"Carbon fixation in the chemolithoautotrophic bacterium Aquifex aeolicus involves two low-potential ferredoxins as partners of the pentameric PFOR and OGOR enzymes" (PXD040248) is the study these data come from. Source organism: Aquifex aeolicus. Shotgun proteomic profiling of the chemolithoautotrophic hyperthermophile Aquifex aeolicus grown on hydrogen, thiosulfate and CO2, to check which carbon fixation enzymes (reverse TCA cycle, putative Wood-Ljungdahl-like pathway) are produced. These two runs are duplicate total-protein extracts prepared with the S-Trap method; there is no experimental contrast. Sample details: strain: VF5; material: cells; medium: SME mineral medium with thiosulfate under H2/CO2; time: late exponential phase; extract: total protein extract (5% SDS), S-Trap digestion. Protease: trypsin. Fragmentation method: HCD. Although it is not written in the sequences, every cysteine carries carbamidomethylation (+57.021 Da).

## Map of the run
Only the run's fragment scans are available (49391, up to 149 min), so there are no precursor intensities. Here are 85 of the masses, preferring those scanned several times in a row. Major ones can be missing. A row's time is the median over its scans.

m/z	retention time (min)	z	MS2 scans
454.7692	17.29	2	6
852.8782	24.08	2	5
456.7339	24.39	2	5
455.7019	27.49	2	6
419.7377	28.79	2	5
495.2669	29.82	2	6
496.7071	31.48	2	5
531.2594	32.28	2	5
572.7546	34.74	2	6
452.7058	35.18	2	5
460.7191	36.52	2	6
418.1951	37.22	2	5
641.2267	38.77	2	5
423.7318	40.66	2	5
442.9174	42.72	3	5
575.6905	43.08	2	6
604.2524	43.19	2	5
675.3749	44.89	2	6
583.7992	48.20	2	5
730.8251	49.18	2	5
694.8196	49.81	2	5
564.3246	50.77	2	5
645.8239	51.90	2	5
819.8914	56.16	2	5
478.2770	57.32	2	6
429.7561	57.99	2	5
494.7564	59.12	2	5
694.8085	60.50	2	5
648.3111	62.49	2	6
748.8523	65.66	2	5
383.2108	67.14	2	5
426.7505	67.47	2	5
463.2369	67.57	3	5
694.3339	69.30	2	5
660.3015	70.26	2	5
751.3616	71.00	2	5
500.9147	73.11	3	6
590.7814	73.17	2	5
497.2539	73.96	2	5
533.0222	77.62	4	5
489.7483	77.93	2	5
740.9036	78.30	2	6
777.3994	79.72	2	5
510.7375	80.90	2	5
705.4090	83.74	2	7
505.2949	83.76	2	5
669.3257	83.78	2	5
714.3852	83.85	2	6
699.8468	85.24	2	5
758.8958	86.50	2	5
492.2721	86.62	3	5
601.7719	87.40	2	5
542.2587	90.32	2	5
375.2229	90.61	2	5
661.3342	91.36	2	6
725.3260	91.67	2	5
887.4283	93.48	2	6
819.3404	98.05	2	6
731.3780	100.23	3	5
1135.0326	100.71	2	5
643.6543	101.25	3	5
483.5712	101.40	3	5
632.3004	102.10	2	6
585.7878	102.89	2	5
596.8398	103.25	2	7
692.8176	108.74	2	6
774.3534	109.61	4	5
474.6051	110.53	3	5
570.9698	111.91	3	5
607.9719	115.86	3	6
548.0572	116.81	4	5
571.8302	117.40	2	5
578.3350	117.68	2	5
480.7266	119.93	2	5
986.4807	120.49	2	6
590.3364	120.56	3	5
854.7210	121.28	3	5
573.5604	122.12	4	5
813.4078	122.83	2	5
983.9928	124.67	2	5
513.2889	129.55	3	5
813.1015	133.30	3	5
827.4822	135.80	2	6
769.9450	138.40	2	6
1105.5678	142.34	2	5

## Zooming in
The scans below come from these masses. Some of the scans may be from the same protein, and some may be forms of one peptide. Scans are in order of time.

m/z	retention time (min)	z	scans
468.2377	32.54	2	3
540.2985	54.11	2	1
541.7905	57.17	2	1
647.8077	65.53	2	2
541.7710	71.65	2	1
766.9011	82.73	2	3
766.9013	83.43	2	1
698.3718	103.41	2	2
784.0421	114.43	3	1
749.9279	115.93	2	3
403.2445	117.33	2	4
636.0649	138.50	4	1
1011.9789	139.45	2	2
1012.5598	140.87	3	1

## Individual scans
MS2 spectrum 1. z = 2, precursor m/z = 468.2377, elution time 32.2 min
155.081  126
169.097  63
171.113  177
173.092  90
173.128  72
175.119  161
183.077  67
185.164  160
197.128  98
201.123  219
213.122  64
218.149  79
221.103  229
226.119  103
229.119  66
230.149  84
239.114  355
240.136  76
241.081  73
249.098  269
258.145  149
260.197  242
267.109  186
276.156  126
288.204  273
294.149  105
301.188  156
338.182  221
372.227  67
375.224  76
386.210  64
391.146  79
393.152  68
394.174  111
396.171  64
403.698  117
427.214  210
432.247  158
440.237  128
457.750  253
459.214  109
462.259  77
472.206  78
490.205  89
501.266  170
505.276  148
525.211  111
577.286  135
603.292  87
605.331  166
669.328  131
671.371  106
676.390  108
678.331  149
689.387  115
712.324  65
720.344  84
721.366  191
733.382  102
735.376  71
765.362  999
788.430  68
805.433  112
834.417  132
Possible sequences:
1. GISTDSVEK - high, 99%
Protein: thioredoxin-dependent peroxiredoxin (bcp, O66763)
Peak identities:
| m/z | ion |
|---|---|
| 171.113 | b2 |
| 230.149 | a3 |
| 240.136 | b3-H2O |
| 258.145 | b3 |
| 276.156 | y2 |
| 375.224 | y3 |
| 391.146 | internal STDS |
| 462.259 | y4 |
| 577.286 | y5 |
| 678.331 | y6 |
| 765.362 | y7 |

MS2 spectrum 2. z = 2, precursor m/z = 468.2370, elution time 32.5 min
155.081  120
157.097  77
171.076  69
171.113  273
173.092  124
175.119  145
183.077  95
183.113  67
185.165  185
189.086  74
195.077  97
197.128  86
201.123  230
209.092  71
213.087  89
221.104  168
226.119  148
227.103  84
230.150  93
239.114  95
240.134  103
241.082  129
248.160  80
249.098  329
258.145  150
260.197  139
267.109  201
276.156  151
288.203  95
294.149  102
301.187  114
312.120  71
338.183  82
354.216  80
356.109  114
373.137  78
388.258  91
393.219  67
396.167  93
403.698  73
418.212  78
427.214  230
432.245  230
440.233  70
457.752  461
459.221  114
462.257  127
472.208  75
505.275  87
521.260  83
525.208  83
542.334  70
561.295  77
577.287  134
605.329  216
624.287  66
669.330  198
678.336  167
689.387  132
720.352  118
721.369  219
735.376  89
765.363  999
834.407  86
The same precursor as scan 1 and at about the same time. Shared peaks include that scan's b2, b3, y2, y4, y5, y6 and y7.
Possible sequences:
1. GISTDSVEK - high, 99%
Protein: thioredoxin-dependent peroxiredoxin (bcp, O66763)
Peak identities:
| m/z | ion |
|---|---|
| 171.113 | b2 |
| 230.150 | a3 |
| 240.134 | b3-H2O |
| 258.145 | b3 |
| 276.156 | y2 |
| 462.257 | y4 |
| 577.287 | y5 |
| 678.336 | y6 |
| 765.363 | y7 |

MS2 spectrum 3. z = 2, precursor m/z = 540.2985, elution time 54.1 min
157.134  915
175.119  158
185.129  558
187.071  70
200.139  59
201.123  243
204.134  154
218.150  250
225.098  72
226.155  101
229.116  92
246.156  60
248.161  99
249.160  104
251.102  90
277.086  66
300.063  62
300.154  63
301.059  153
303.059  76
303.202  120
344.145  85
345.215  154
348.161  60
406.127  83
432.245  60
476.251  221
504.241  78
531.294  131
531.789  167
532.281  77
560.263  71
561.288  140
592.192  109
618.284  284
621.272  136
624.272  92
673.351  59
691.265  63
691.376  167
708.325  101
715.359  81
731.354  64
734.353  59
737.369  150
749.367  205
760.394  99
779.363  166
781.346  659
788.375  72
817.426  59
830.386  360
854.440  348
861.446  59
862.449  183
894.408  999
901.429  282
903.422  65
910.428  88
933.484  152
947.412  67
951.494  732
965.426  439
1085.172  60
Possible sequences:
1. KPYSSWIAK - high, 99%
Protein: Glycine cleavage system H protein 1 (gcvH1, O67151)
Peak identities:
| m/z | ion |
|---|---|
| 200.139 | y2-H2O |
| 201.123 | y2-NH3 |
| 218.150 | y2 |
| 226.155 | b2 |
| 476.251 | b4 |
| 531.294 | prec-H2O 2+ |
| 531.789 | prec-NH3 2+ |
| 691.376 | y6 |
| 731.354 | b6-H2O |
| 734.353 | internal PYSSWI |
| 749.367 | b6 |
| 854.440 | y7 |
| 862.449 | b7 |
| 933.484 | b8 |
| 951.494 | y8 |

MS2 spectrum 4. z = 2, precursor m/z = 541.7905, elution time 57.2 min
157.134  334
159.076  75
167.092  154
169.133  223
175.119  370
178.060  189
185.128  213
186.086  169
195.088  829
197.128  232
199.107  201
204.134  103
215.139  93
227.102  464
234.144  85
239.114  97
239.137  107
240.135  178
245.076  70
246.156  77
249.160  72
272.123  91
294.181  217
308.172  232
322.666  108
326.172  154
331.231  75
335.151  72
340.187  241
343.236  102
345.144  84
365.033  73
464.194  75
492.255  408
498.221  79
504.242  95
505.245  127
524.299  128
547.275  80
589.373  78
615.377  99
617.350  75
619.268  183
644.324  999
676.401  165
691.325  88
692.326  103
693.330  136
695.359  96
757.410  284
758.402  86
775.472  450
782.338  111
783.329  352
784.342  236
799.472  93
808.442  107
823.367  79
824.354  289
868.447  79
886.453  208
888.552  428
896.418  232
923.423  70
Possible sequences:
1. VPELPPSTDK - high, 99%
Protein: Cytochrome c peroxidase (cpx, O66533)
Peak identities:
| m/z | ion |
|---|---|
| 169.133 | a2 |
| 197.128 | b2 |
| 322.666 | y6 2+ |
| 326.172 | b3 |
| 340.187 | internal PEL |
| 492.255 | y9 2+ |
| 498.221 | internal PPSTD |
| 547.275 | y5 |
| 644.324 | y6 |
| 757.410 | y7 |
| 868.447 | y8-H2O |
| 886.453 | y8 |

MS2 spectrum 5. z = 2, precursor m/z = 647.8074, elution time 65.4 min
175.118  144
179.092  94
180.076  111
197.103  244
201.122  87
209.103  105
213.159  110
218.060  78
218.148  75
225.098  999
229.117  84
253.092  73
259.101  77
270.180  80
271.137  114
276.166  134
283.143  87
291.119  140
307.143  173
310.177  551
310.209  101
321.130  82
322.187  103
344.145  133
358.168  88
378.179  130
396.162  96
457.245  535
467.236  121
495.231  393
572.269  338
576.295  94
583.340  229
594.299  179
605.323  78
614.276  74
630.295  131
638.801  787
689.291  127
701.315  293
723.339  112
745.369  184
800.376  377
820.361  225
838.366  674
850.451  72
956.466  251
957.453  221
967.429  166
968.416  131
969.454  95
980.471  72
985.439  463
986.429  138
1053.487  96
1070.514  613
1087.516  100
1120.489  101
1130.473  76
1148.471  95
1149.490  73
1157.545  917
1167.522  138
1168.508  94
Possible sequences: unidentified

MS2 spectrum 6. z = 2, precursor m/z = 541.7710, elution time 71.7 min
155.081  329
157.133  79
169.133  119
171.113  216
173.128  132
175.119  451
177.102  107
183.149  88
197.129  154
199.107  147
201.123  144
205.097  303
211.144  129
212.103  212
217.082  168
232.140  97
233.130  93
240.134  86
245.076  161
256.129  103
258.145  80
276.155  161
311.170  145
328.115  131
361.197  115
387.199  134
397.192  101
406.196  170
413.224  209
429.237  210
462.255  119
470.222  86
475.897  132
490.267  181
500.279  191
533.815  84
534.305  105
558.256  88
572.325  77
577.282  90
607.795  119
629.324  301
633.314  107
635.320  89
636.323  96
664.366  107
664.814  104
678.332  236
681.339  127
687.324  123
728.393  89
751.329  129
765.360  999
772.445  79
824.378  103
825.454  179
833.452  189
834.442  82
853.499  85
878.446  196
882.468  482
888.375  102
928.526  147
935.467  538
Against scan 1, this peptide measures about 147.07 Da heavier. Recurring here: scan 1's y2, y4, y5, y6 and y7.
Possible sequences:
1. FGISTDSVEK - high, 99%
Protein: thioredoxin-dependent peroxiredoxin (bcp, O66763)
Peak identities:
| m/z | ion |
|---|---|
| 177.102 | a2 |
| 205.097 | b2 |
| 258.145 | y2-H2O |
| 276.155 | y2 |
| 387.199 | b4-H2O |
| 462.255 | y4 |
| 577.282 | y5 |
| 678.332 | y6 |
| 765.360 | y7 |
| 878.446 | y8 |
| 935.467 | y9 |

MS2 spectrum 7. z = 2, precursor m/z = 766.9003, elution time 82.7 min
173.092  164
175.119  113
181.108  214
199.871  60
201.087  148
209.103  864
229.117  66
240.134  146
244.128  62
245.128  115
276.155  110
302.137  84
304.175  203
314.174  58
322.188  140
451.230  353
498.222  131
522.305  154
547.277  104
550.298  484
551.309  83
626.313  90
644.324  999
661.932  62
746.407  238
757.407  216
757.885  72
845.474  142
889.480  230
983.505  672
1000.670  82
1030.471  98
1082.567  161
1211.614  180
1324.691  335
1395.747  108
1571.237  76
Against scan 4, the neutral mass is about 450.22 Da heavier. Recurring here: that scan's y5, y6 and y7.
Possible sequences:
1. HALEVPELPPSTDK - high, 99%
Protein: Cytochrome c peroxidase (cpx, O66533)
Peak identities:
| m/z | ion |
|---|---|
| 181.108 | a2 |
| 209.103 | b2 |
| 229.117 | internal EV |
| 244.128 | y2-H2O |
| 304.175 | b3-H2O |
| 314.174 | internal ALE |
| 322.188 | b3 |
| 451.230 | b4 |
| 498.222 | internal PPSTD |
| 522.305 | a5 |
| 547.277 | y5 |
| 550.298 | b5 |
| 626.313 | y6-H2O |
| 644.324 | y6 |
| 757.407 | y7 |
| 757.885 | prec-H2O 2+ |
| 889.480 | b8 |
| 983.505 | y9 |
| 1082.567 | y10 |
| 1211.614 | y11 |
| 1324.691 | y12 |
| 1395.747 | y13 |

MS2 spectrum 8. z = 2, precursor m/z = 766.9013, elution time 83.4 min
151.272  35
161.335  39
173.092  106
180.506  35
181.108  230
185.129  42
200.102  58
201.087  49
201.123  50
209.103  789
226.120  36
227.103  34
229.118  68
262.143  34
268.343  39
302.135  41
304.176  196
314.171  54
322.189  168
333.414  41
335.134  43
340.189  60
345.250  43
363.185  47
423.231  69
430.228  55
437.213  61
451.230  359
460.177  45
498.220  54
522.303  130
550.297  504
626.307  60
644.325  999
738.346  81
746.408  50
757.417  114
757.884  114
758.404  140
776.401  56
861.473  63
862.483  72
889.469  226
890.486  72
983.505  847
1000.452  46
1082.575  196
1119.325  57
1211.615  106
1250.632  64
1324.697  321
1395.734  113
The same precursor as scan 7. Recurring here: that scan's b8, y6, y7, y9, y10, y11, y12 and y13.
Possible sequences:
1. HALEVPELPPSTDK - high, 99%
Protein: Cytochrome c peroxidase (cpx, O66533)
Peak identities:
| m/z | ion |
|---|---|
| 181.108 | a2 |
| 185.129 | internal AL |
| 201.123 | internal EV-CO |
| 209.103 | b2 |
| 227.103 | internal PE |
| 229.118 | internal EV |
| 262.143 | y2 |
| 304.176 | b3-H2O |
| 314.171 | internal ALE |
| 322.189 | b3 |
| 340.189 | internal PEL |
| 363.185 | y3 |
| 423.231 | a4 |
| 451.230 | b4 |
| 498.220 | internal PPSTD |
| 522.303 | a5 |
| 550.297 | b5 |
| 626.307 | y6-H2O |
| 644.325 | y6 |
| 757.417 | y7 |
| 776.401 | b7 |
| 889.469 | b8 |
| 983.505 | y9 |
| 1082.575 | y10 |
| 1211.615 | y11 |
| 1324.697 | y12 |
| 1395.734 | y13 |

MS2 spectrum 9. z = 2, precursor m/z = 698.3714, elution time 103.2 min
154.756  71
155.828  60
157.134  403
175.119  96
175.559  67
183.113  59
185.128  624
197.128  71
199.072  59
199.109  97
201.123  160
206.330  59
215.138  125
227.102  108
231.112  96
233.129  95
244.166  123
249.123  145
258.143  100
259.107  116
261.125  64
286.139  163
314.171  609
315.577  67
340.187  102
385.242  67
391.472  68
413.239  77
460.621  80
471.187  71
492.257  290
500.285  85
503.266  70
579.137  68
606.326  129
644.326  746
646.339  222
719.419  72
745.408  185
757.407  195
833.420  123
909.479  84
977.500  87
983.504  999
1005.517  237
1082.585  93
Against scan 7, this peptide measures about 137.06 Da lighter. The peaks in common include that scan's y6, y7, y9 and y10. Moved by the same mass: scan 7's b3 to 185.128 (b2 here), b4 to 314.171 (b3 here), b5 to 413.239 (b4 here).
Possible sequences:
1. ALEVPELPPSTDK - medium, 80%
Protein: Cytochrome c peroxidase (cpx, O66533), if the peptide is right
Peak identities:
| m/z | ion |
|---|---|
| 157.134 | a2 |
| 185.128 | b2 |
| 197.128 | internal VP |
| 199.109 | internal PE-CO |
| 227.102 | internal PE |
| 286.139 | internal PST |
| 314.171 | b3 |
| 340.187 | internal PEL |
| 385.242 | a4 |
| 413.239 | b4 |
| 492.257 | y9 2+ |
| 644.326 | y6 |
| 757.407 | y7 |
| 983.504 | y9 |
| 1082.585 | y10 |

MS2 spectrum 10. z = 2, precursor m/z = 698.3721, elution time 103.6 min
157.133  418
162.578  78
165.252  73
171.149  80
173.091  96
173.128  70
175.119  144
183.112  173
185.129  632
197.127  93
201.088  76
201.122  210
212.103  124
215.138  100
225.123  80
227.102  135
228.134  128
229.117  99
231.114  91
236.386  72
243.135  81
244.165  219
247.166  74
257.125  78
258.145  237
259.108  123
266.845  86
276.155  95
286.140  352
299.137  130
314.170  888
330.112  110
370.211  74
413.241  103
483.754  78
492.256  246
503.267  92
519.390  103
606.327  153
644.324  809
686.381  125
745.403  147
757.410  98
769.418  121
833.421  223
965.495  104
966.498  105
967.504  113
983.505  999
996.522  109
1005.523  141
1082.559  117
Relative to scan 7, this peptide measures about 137.06 Da lighter. Shared peaks include scan 7's y6, y7 and y9. Shifted by that mass: scan 7's b3 to 185.129 (b2 here), b4 to 314.170 (b3 here), b5 to 413.241 (b4 here).
Possible sequences:
1. ALEVPELPPSTDK - fairly high, 90%
Protein: Cytochrome c peroxidase (cpx, O66533)
Peak identities:
| m/z | ion |
|---|---|
| 157.133 | a2 |
| 185.129 | b2 |
| 197.127 | internal VP |
| 201.122 | internal EV-CO |
| 215.138 | internal LE-CO |
| 225.123 | internal LE-H2O |
| 227.102 | internal PE |
| 229.117 | internal EV |
| 243.135 | internal LE |
| 286.140 | internal PST |
| 314.170 | b3 |
| 413.241 | b4 |
| 492.256 | y9 2+ |
| 644.324 | y6 |
| 757.410 | y7 |
| 965.495 | y9-H2O |
| 966.498 | y9-H2O isotope |
| 967.504 | y9-H2O 2nd isotope |
| 983.505 | y9 |

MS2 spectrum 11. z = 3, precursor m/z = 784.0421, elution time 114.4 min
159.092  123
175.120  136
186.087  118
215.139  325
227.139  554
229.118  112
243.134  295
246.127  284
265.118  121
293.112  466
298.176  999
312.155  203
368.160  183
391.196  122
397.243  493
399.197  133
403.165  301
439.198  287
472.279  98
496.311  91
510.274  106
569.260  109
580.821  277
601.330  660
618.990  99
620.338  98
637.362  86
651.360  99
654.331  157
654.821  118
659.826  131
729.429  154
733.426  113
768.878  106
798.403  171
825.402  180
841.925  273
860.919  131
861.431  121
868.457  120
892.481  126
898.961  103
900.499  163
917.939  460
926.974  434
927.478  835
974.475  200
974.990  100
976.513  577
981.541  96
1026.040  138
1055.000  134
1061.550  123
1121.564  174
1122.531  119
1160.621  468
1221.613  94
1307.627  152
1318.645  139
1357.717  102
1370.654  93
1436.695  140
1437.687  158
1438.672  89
Possible sequences:
1. IECINANVEWNDYKPISER - high, 99%
Protein: Calcineurin-like phosphoesterase domain-containing protein (aq_1666, O67582)
Peak identities:
| m/z | ion |
|---|---|
| 159.092 | imm(W) |
| 175.120 | y1 |
| 215.139 | a2 |
| 243.134 | b2 |
| 298.176 | internal PIS |
| 391.196 | y3 |
| 399.197 | internal NANV |
| 403.165 | b3 |
| 601.330 | y5 |
| 654.331 | y10 2+ |
| 729.429 | y6 |
| 825.402 | y13 2+ |
| 860.919 | y14 2+ |
| 892.481 | y7 |
| 917.939 | y15 2+ |
| 974.475 | y16 2+ |
| 1121.564 | y9 |
| 1307.627 | y10 |
| 1436.695 | y11 |
| 1437.687 | y11 isotope |

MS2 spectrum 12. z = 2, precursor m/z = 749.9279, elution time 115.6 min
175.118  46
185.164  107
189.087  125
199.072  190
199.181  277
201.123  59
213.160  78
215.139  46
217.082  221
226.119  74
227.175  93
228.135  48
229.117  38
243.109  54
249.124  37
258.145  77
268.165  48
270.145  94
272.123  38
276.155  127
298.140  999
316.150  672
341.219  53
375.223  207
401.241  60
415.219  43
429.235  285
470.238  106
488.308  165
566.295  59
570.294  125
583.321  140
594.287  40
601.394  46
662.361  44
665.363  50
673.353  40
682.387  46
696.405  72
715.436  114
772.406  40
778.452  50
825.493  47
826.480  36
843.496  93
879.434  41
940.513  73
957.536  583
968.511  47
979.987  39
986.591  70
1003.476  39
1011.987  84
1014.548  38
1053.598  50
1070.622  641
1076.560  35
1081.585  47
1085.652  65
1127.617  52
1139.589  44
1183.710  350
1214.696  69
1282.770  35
Possible sequences:
1. DTVIINQNLIVEK - high, 99%
Protein: thioredoxin-dependent peroxiredoxin (bcp, O66763)
Peak identities:
| m/z | ion |
|---|---|
| 185.164 | internal VI-CO |
| 189.087 | a2 |
| 199.072 | b2-H2O |
| 199.181 | internal II-CO |
| 201.123 | internal TV |
| 213.160 | internal VI |
| 217.082 | b2 |
| 227.175 | internal II |
| 228.135 | internal IN |
| 229.117 | internal VE |
| 243.109 | internal NQ |
| 258.145 | y2-H2O |
| 276.155 | y2 |
| 298.140 | b3-H2O |
| 316.150 | b3 |
| 341.219 | internal IIN |
| 375.223 | y3 |
| 401.241 | a4 |
| 429.235 | b4 |
| 470.238 | internal INQN |
| 488.308 | y4 |
| 601.394 | y5 |
| 715.436 | y6 |
| 843.496 | y7 |
| 940.513 | y8-NH3 |
| 957.536 | y8 |
| 1053.598 | y9-NH3 |
| 1070.622 | y9 |
| 1183.710 | y10 |
| 1282.770 | y11 |
Likely also present: ATIEVIIDKELQK, charge 2, m/z 750.43; its peaks: b4 415.219, y8 986.591, y9 1085.652, y10 1214.696

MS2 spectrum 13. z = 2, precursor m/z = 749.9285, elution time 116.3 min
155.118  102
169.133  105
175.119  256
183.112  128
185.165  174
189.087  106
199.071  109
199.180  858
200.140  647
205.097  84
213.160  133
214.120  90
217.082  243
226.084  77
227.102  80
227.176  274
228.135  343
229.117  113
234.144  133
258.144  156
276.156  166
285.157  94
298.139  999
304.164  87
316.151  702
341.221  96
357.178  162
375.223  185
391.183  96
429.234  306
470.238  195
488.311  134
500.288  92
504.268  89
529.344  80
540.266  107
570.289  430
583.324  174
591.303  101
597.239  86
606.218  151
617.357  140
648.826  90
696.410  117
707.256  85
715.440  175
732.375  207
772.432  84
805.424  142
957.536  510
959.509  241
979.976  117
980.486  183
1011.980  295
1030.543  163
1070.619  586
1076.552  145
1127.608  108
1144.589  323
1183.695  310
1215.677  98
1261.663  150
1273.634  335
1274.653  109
Same precursor as scan 12. Recurring here: scan 12's b4, y2, y3, y4, y6, y8, y9 and y10.
Possible sequences:
1. DTVIINQNLIVEK - high, 99%
Protein: thioredoxin-dependent peroxiredoxin (bcp, O66763)
Peak identities:
| m/z | ion |
|---|---|
| 189.087 | a2 |
| 199.071 | b2-H2O |
| 217.082 | b2 |
| 258.144 | y2-H2O |
| 276.156 | y2 |
| 298.139 | b3-H2O |
| 316.151 | b3 |
| 375.223 | y3 |
| 429.234 | b4 |
| 470.238 | internal INQN |
| 488.311 | y4 |
| 715.440 | y6 |
| 957.536 | y8 |
| 1070.619 | y9 |
| 1183.695 | y10 |
Likely also present: NLENANLDLLDEK, charge 2, m/z 750.88; its peaks: b2 228.135, b3 357.178, y3 391.183, y4 504.268, y6 732.375, y8 959.509, y9 1030.543, y10 1144.589, y11 1273.634

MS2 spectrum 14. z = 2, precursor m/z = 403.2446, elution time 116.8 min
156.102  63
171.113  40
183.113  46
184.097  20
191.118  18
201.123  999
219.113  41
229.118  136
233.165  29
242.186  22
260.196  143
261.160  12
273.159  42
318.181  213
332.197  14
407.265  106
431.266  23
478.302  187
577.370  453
Possible sequences:
1. DIVAFLK - high, 99%
Protein: Cytochrome c peroxidase (cpx, O66533)
Peak identities:
| m/z | ion |
|---|---|
| 171.113 | internal VA |
| 191.118 | internal AF-CO |
| 201.123 | a2 |
| 219.113 | internal AF |
| 229.118 | b2 |
| 233.165 | internal FL-CO |
| 242.186 | y2-H2O |
| 260.196 | y2 |
| 261.160 | internal FL |
| 318.181 | internal VAF |
| 332.197 | internal AFL |
| 407.265 | y3 |
| 431.266 | internal IVAF |
| 478.302 | y4 |
| 577.370 | y5 |

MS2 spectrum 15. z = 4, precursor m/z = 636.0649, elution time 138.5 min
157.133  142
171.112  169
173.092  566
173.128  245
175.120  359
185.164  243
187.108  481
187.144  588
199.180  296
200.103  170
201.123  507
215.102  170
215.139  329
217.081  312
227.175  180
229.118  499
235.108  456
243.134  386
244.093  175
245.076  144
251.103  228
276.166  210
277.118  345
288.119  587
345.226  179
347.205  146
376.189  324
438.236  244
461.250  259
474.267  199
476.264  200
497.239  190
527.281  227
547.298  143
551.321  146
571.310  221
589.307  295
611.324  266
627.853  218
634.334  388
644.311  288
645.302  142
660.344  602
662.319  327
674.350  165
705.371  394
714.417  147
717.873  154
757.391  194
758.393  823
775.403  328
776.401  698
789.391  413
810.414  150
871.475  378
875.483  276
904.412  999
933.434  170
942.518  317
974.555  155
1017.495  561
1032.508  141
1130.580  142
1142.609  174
Possible sequences: unidentified

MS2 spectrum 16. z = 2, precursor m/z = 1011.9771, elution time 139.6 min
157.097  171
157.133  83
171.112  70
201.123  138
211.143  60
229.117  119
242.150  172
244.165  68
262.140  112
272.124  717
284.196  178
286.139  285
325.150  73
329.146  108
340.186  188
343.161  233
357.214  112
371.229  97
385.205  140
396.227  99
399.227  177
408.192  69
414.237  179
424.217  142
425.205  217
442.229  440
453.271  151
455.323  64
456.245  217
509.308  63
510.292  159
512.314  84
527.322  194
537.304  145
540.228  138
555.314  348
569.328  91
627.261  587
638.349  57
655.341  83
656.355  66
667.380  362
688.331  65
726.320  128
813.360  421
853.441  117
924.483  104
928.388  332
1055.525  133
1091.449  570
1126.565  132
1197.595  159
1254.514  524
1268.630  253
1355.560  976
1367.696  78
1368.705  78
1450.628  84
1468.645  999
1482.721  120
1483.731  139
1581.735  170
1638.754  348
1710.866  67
Possible sequences: none found

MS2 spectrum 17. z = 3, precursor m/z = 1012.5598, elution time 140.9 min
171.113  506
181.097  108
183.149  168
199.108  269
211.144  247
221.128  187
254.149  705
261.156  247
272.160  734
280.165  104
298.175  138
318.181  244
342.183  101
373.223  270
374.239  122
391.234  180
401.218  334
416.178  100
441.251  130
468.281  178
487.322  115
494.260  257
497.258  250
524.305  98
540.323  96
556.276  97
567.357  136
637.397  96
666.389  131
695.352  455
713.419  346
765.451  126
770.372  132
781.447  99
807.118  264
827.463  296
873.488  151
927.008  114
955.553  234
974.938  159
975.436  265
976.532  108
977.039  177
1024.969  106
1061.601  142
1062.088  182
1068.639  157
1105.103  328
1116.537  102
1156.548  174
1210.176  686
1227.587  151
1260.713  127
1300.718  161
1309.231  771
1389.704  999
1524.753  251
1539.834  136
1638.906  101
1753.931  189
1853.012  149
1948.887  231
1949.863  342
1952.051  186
Possible sequences:
1. VATFPTPLSGIVVDVNEEVIKNPELINK - high, 99%
Protein: Glycine cleavage system H protein 1 (gcvH1, O67151)
Peak identities:
| m/z | ion |
|---|---|
| 171.113 | b2 |
| 181.097 | internal PT-H2O |
| 183.149 | internal PL-CO |
| 199.108 | internal PT |
| 211.144 | internal PL |
| 254.149 | b3-H2O |
| 261.156 | y2 |
| 272.160 | b3 |
| 280.165 | internal PLS-H2O |
| 298.175 | internal PLS |
| 374.239 | y3 |
| 401.218 | b4-H2O |
| 468.281 | internal PLSGI |
| 487.322 | y4 |
| 713.419 | y6 |
| 827.463 | b8 |
| 927.008 | y16 2+ |
| 955.553 | y8 |
| 976.532 | y17 2+ |
| 977.039 | y17 2+ isotope |
| 1061.601 | y19 2+ |
| 1068.639 | y9 |
| 1105.103 | b21 2+ |
| 1210.176 | y22 2+ |
| 1260.713 | y23 2+ |
| 1300.718 | y24-NH3 2+ |
| 1309.231 | y24 2+ |
| 1539.834 | y13 |
| 1638.906 | y14 |
| 1753.931 | y15 |
| 1853.012 | y16 |
| 1952.051 | y17 |
Likely also present: GVVSGISFYGNCIGVPTVAGETVFEPSYK, charge 3, m/z 1012.17; its peaks: y4 494.260, y6 770.372, y10 1156.548, y11 1227.587, y14 1524.753

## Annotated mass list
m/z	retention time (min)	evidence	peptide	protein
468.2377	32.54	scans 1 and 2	GISTDSVEK	bcp
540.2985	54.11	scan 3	KPYSSWIAK	gcvH1
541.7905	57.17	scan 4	VPELPPSTDK	cpx
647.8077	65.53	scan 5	no label	-
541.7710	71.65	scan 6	FGISTDSVEK	bcp
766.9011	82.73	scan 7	HALEVPELPPSTDK	cpx
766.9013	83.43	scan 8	HALEVPELPPSTDK	cpx
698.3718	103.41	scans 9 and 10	ALEVPELPPSTDK	cpx
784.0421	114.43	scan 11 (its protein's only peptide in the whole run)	IECINANVEWNDYKPISER	Calcineurin-like phosphoesterase domain-containing protein (O67582) (rests on one peptide)
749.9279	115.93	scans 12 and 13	DTVIINQNLIVEK	bcp
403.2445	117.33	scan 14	DIVAFLK	cpx
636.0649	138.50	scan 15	no label	-
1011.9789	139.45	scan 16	no label	-
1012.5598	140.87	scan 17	VATFPTPLSGIVVDVNEEVIKNPELINK	gcvH1

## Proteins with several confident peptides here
- Scans 1, 2, 6, 12 and 13: 3 peptides of thioredoxin-dependent peroxiredoxin (bcp, O66763). These scans cover residues 85-94 and 132-144 of its 167 residues.
- Scans 3 and 17: 2 peptides of Glycine cleavage system H protein 1 (gcvH1, O67151). These scans cover residues 69-105 of its 143 residues.
- Scans 4, 7, 8, 10 and 14: 4 peptides of Cytochrome c peroxidase (cpx, O66533). These scans cover residues 321-327 and 336-349 of its 355 residues. Scan 9 may belong here too.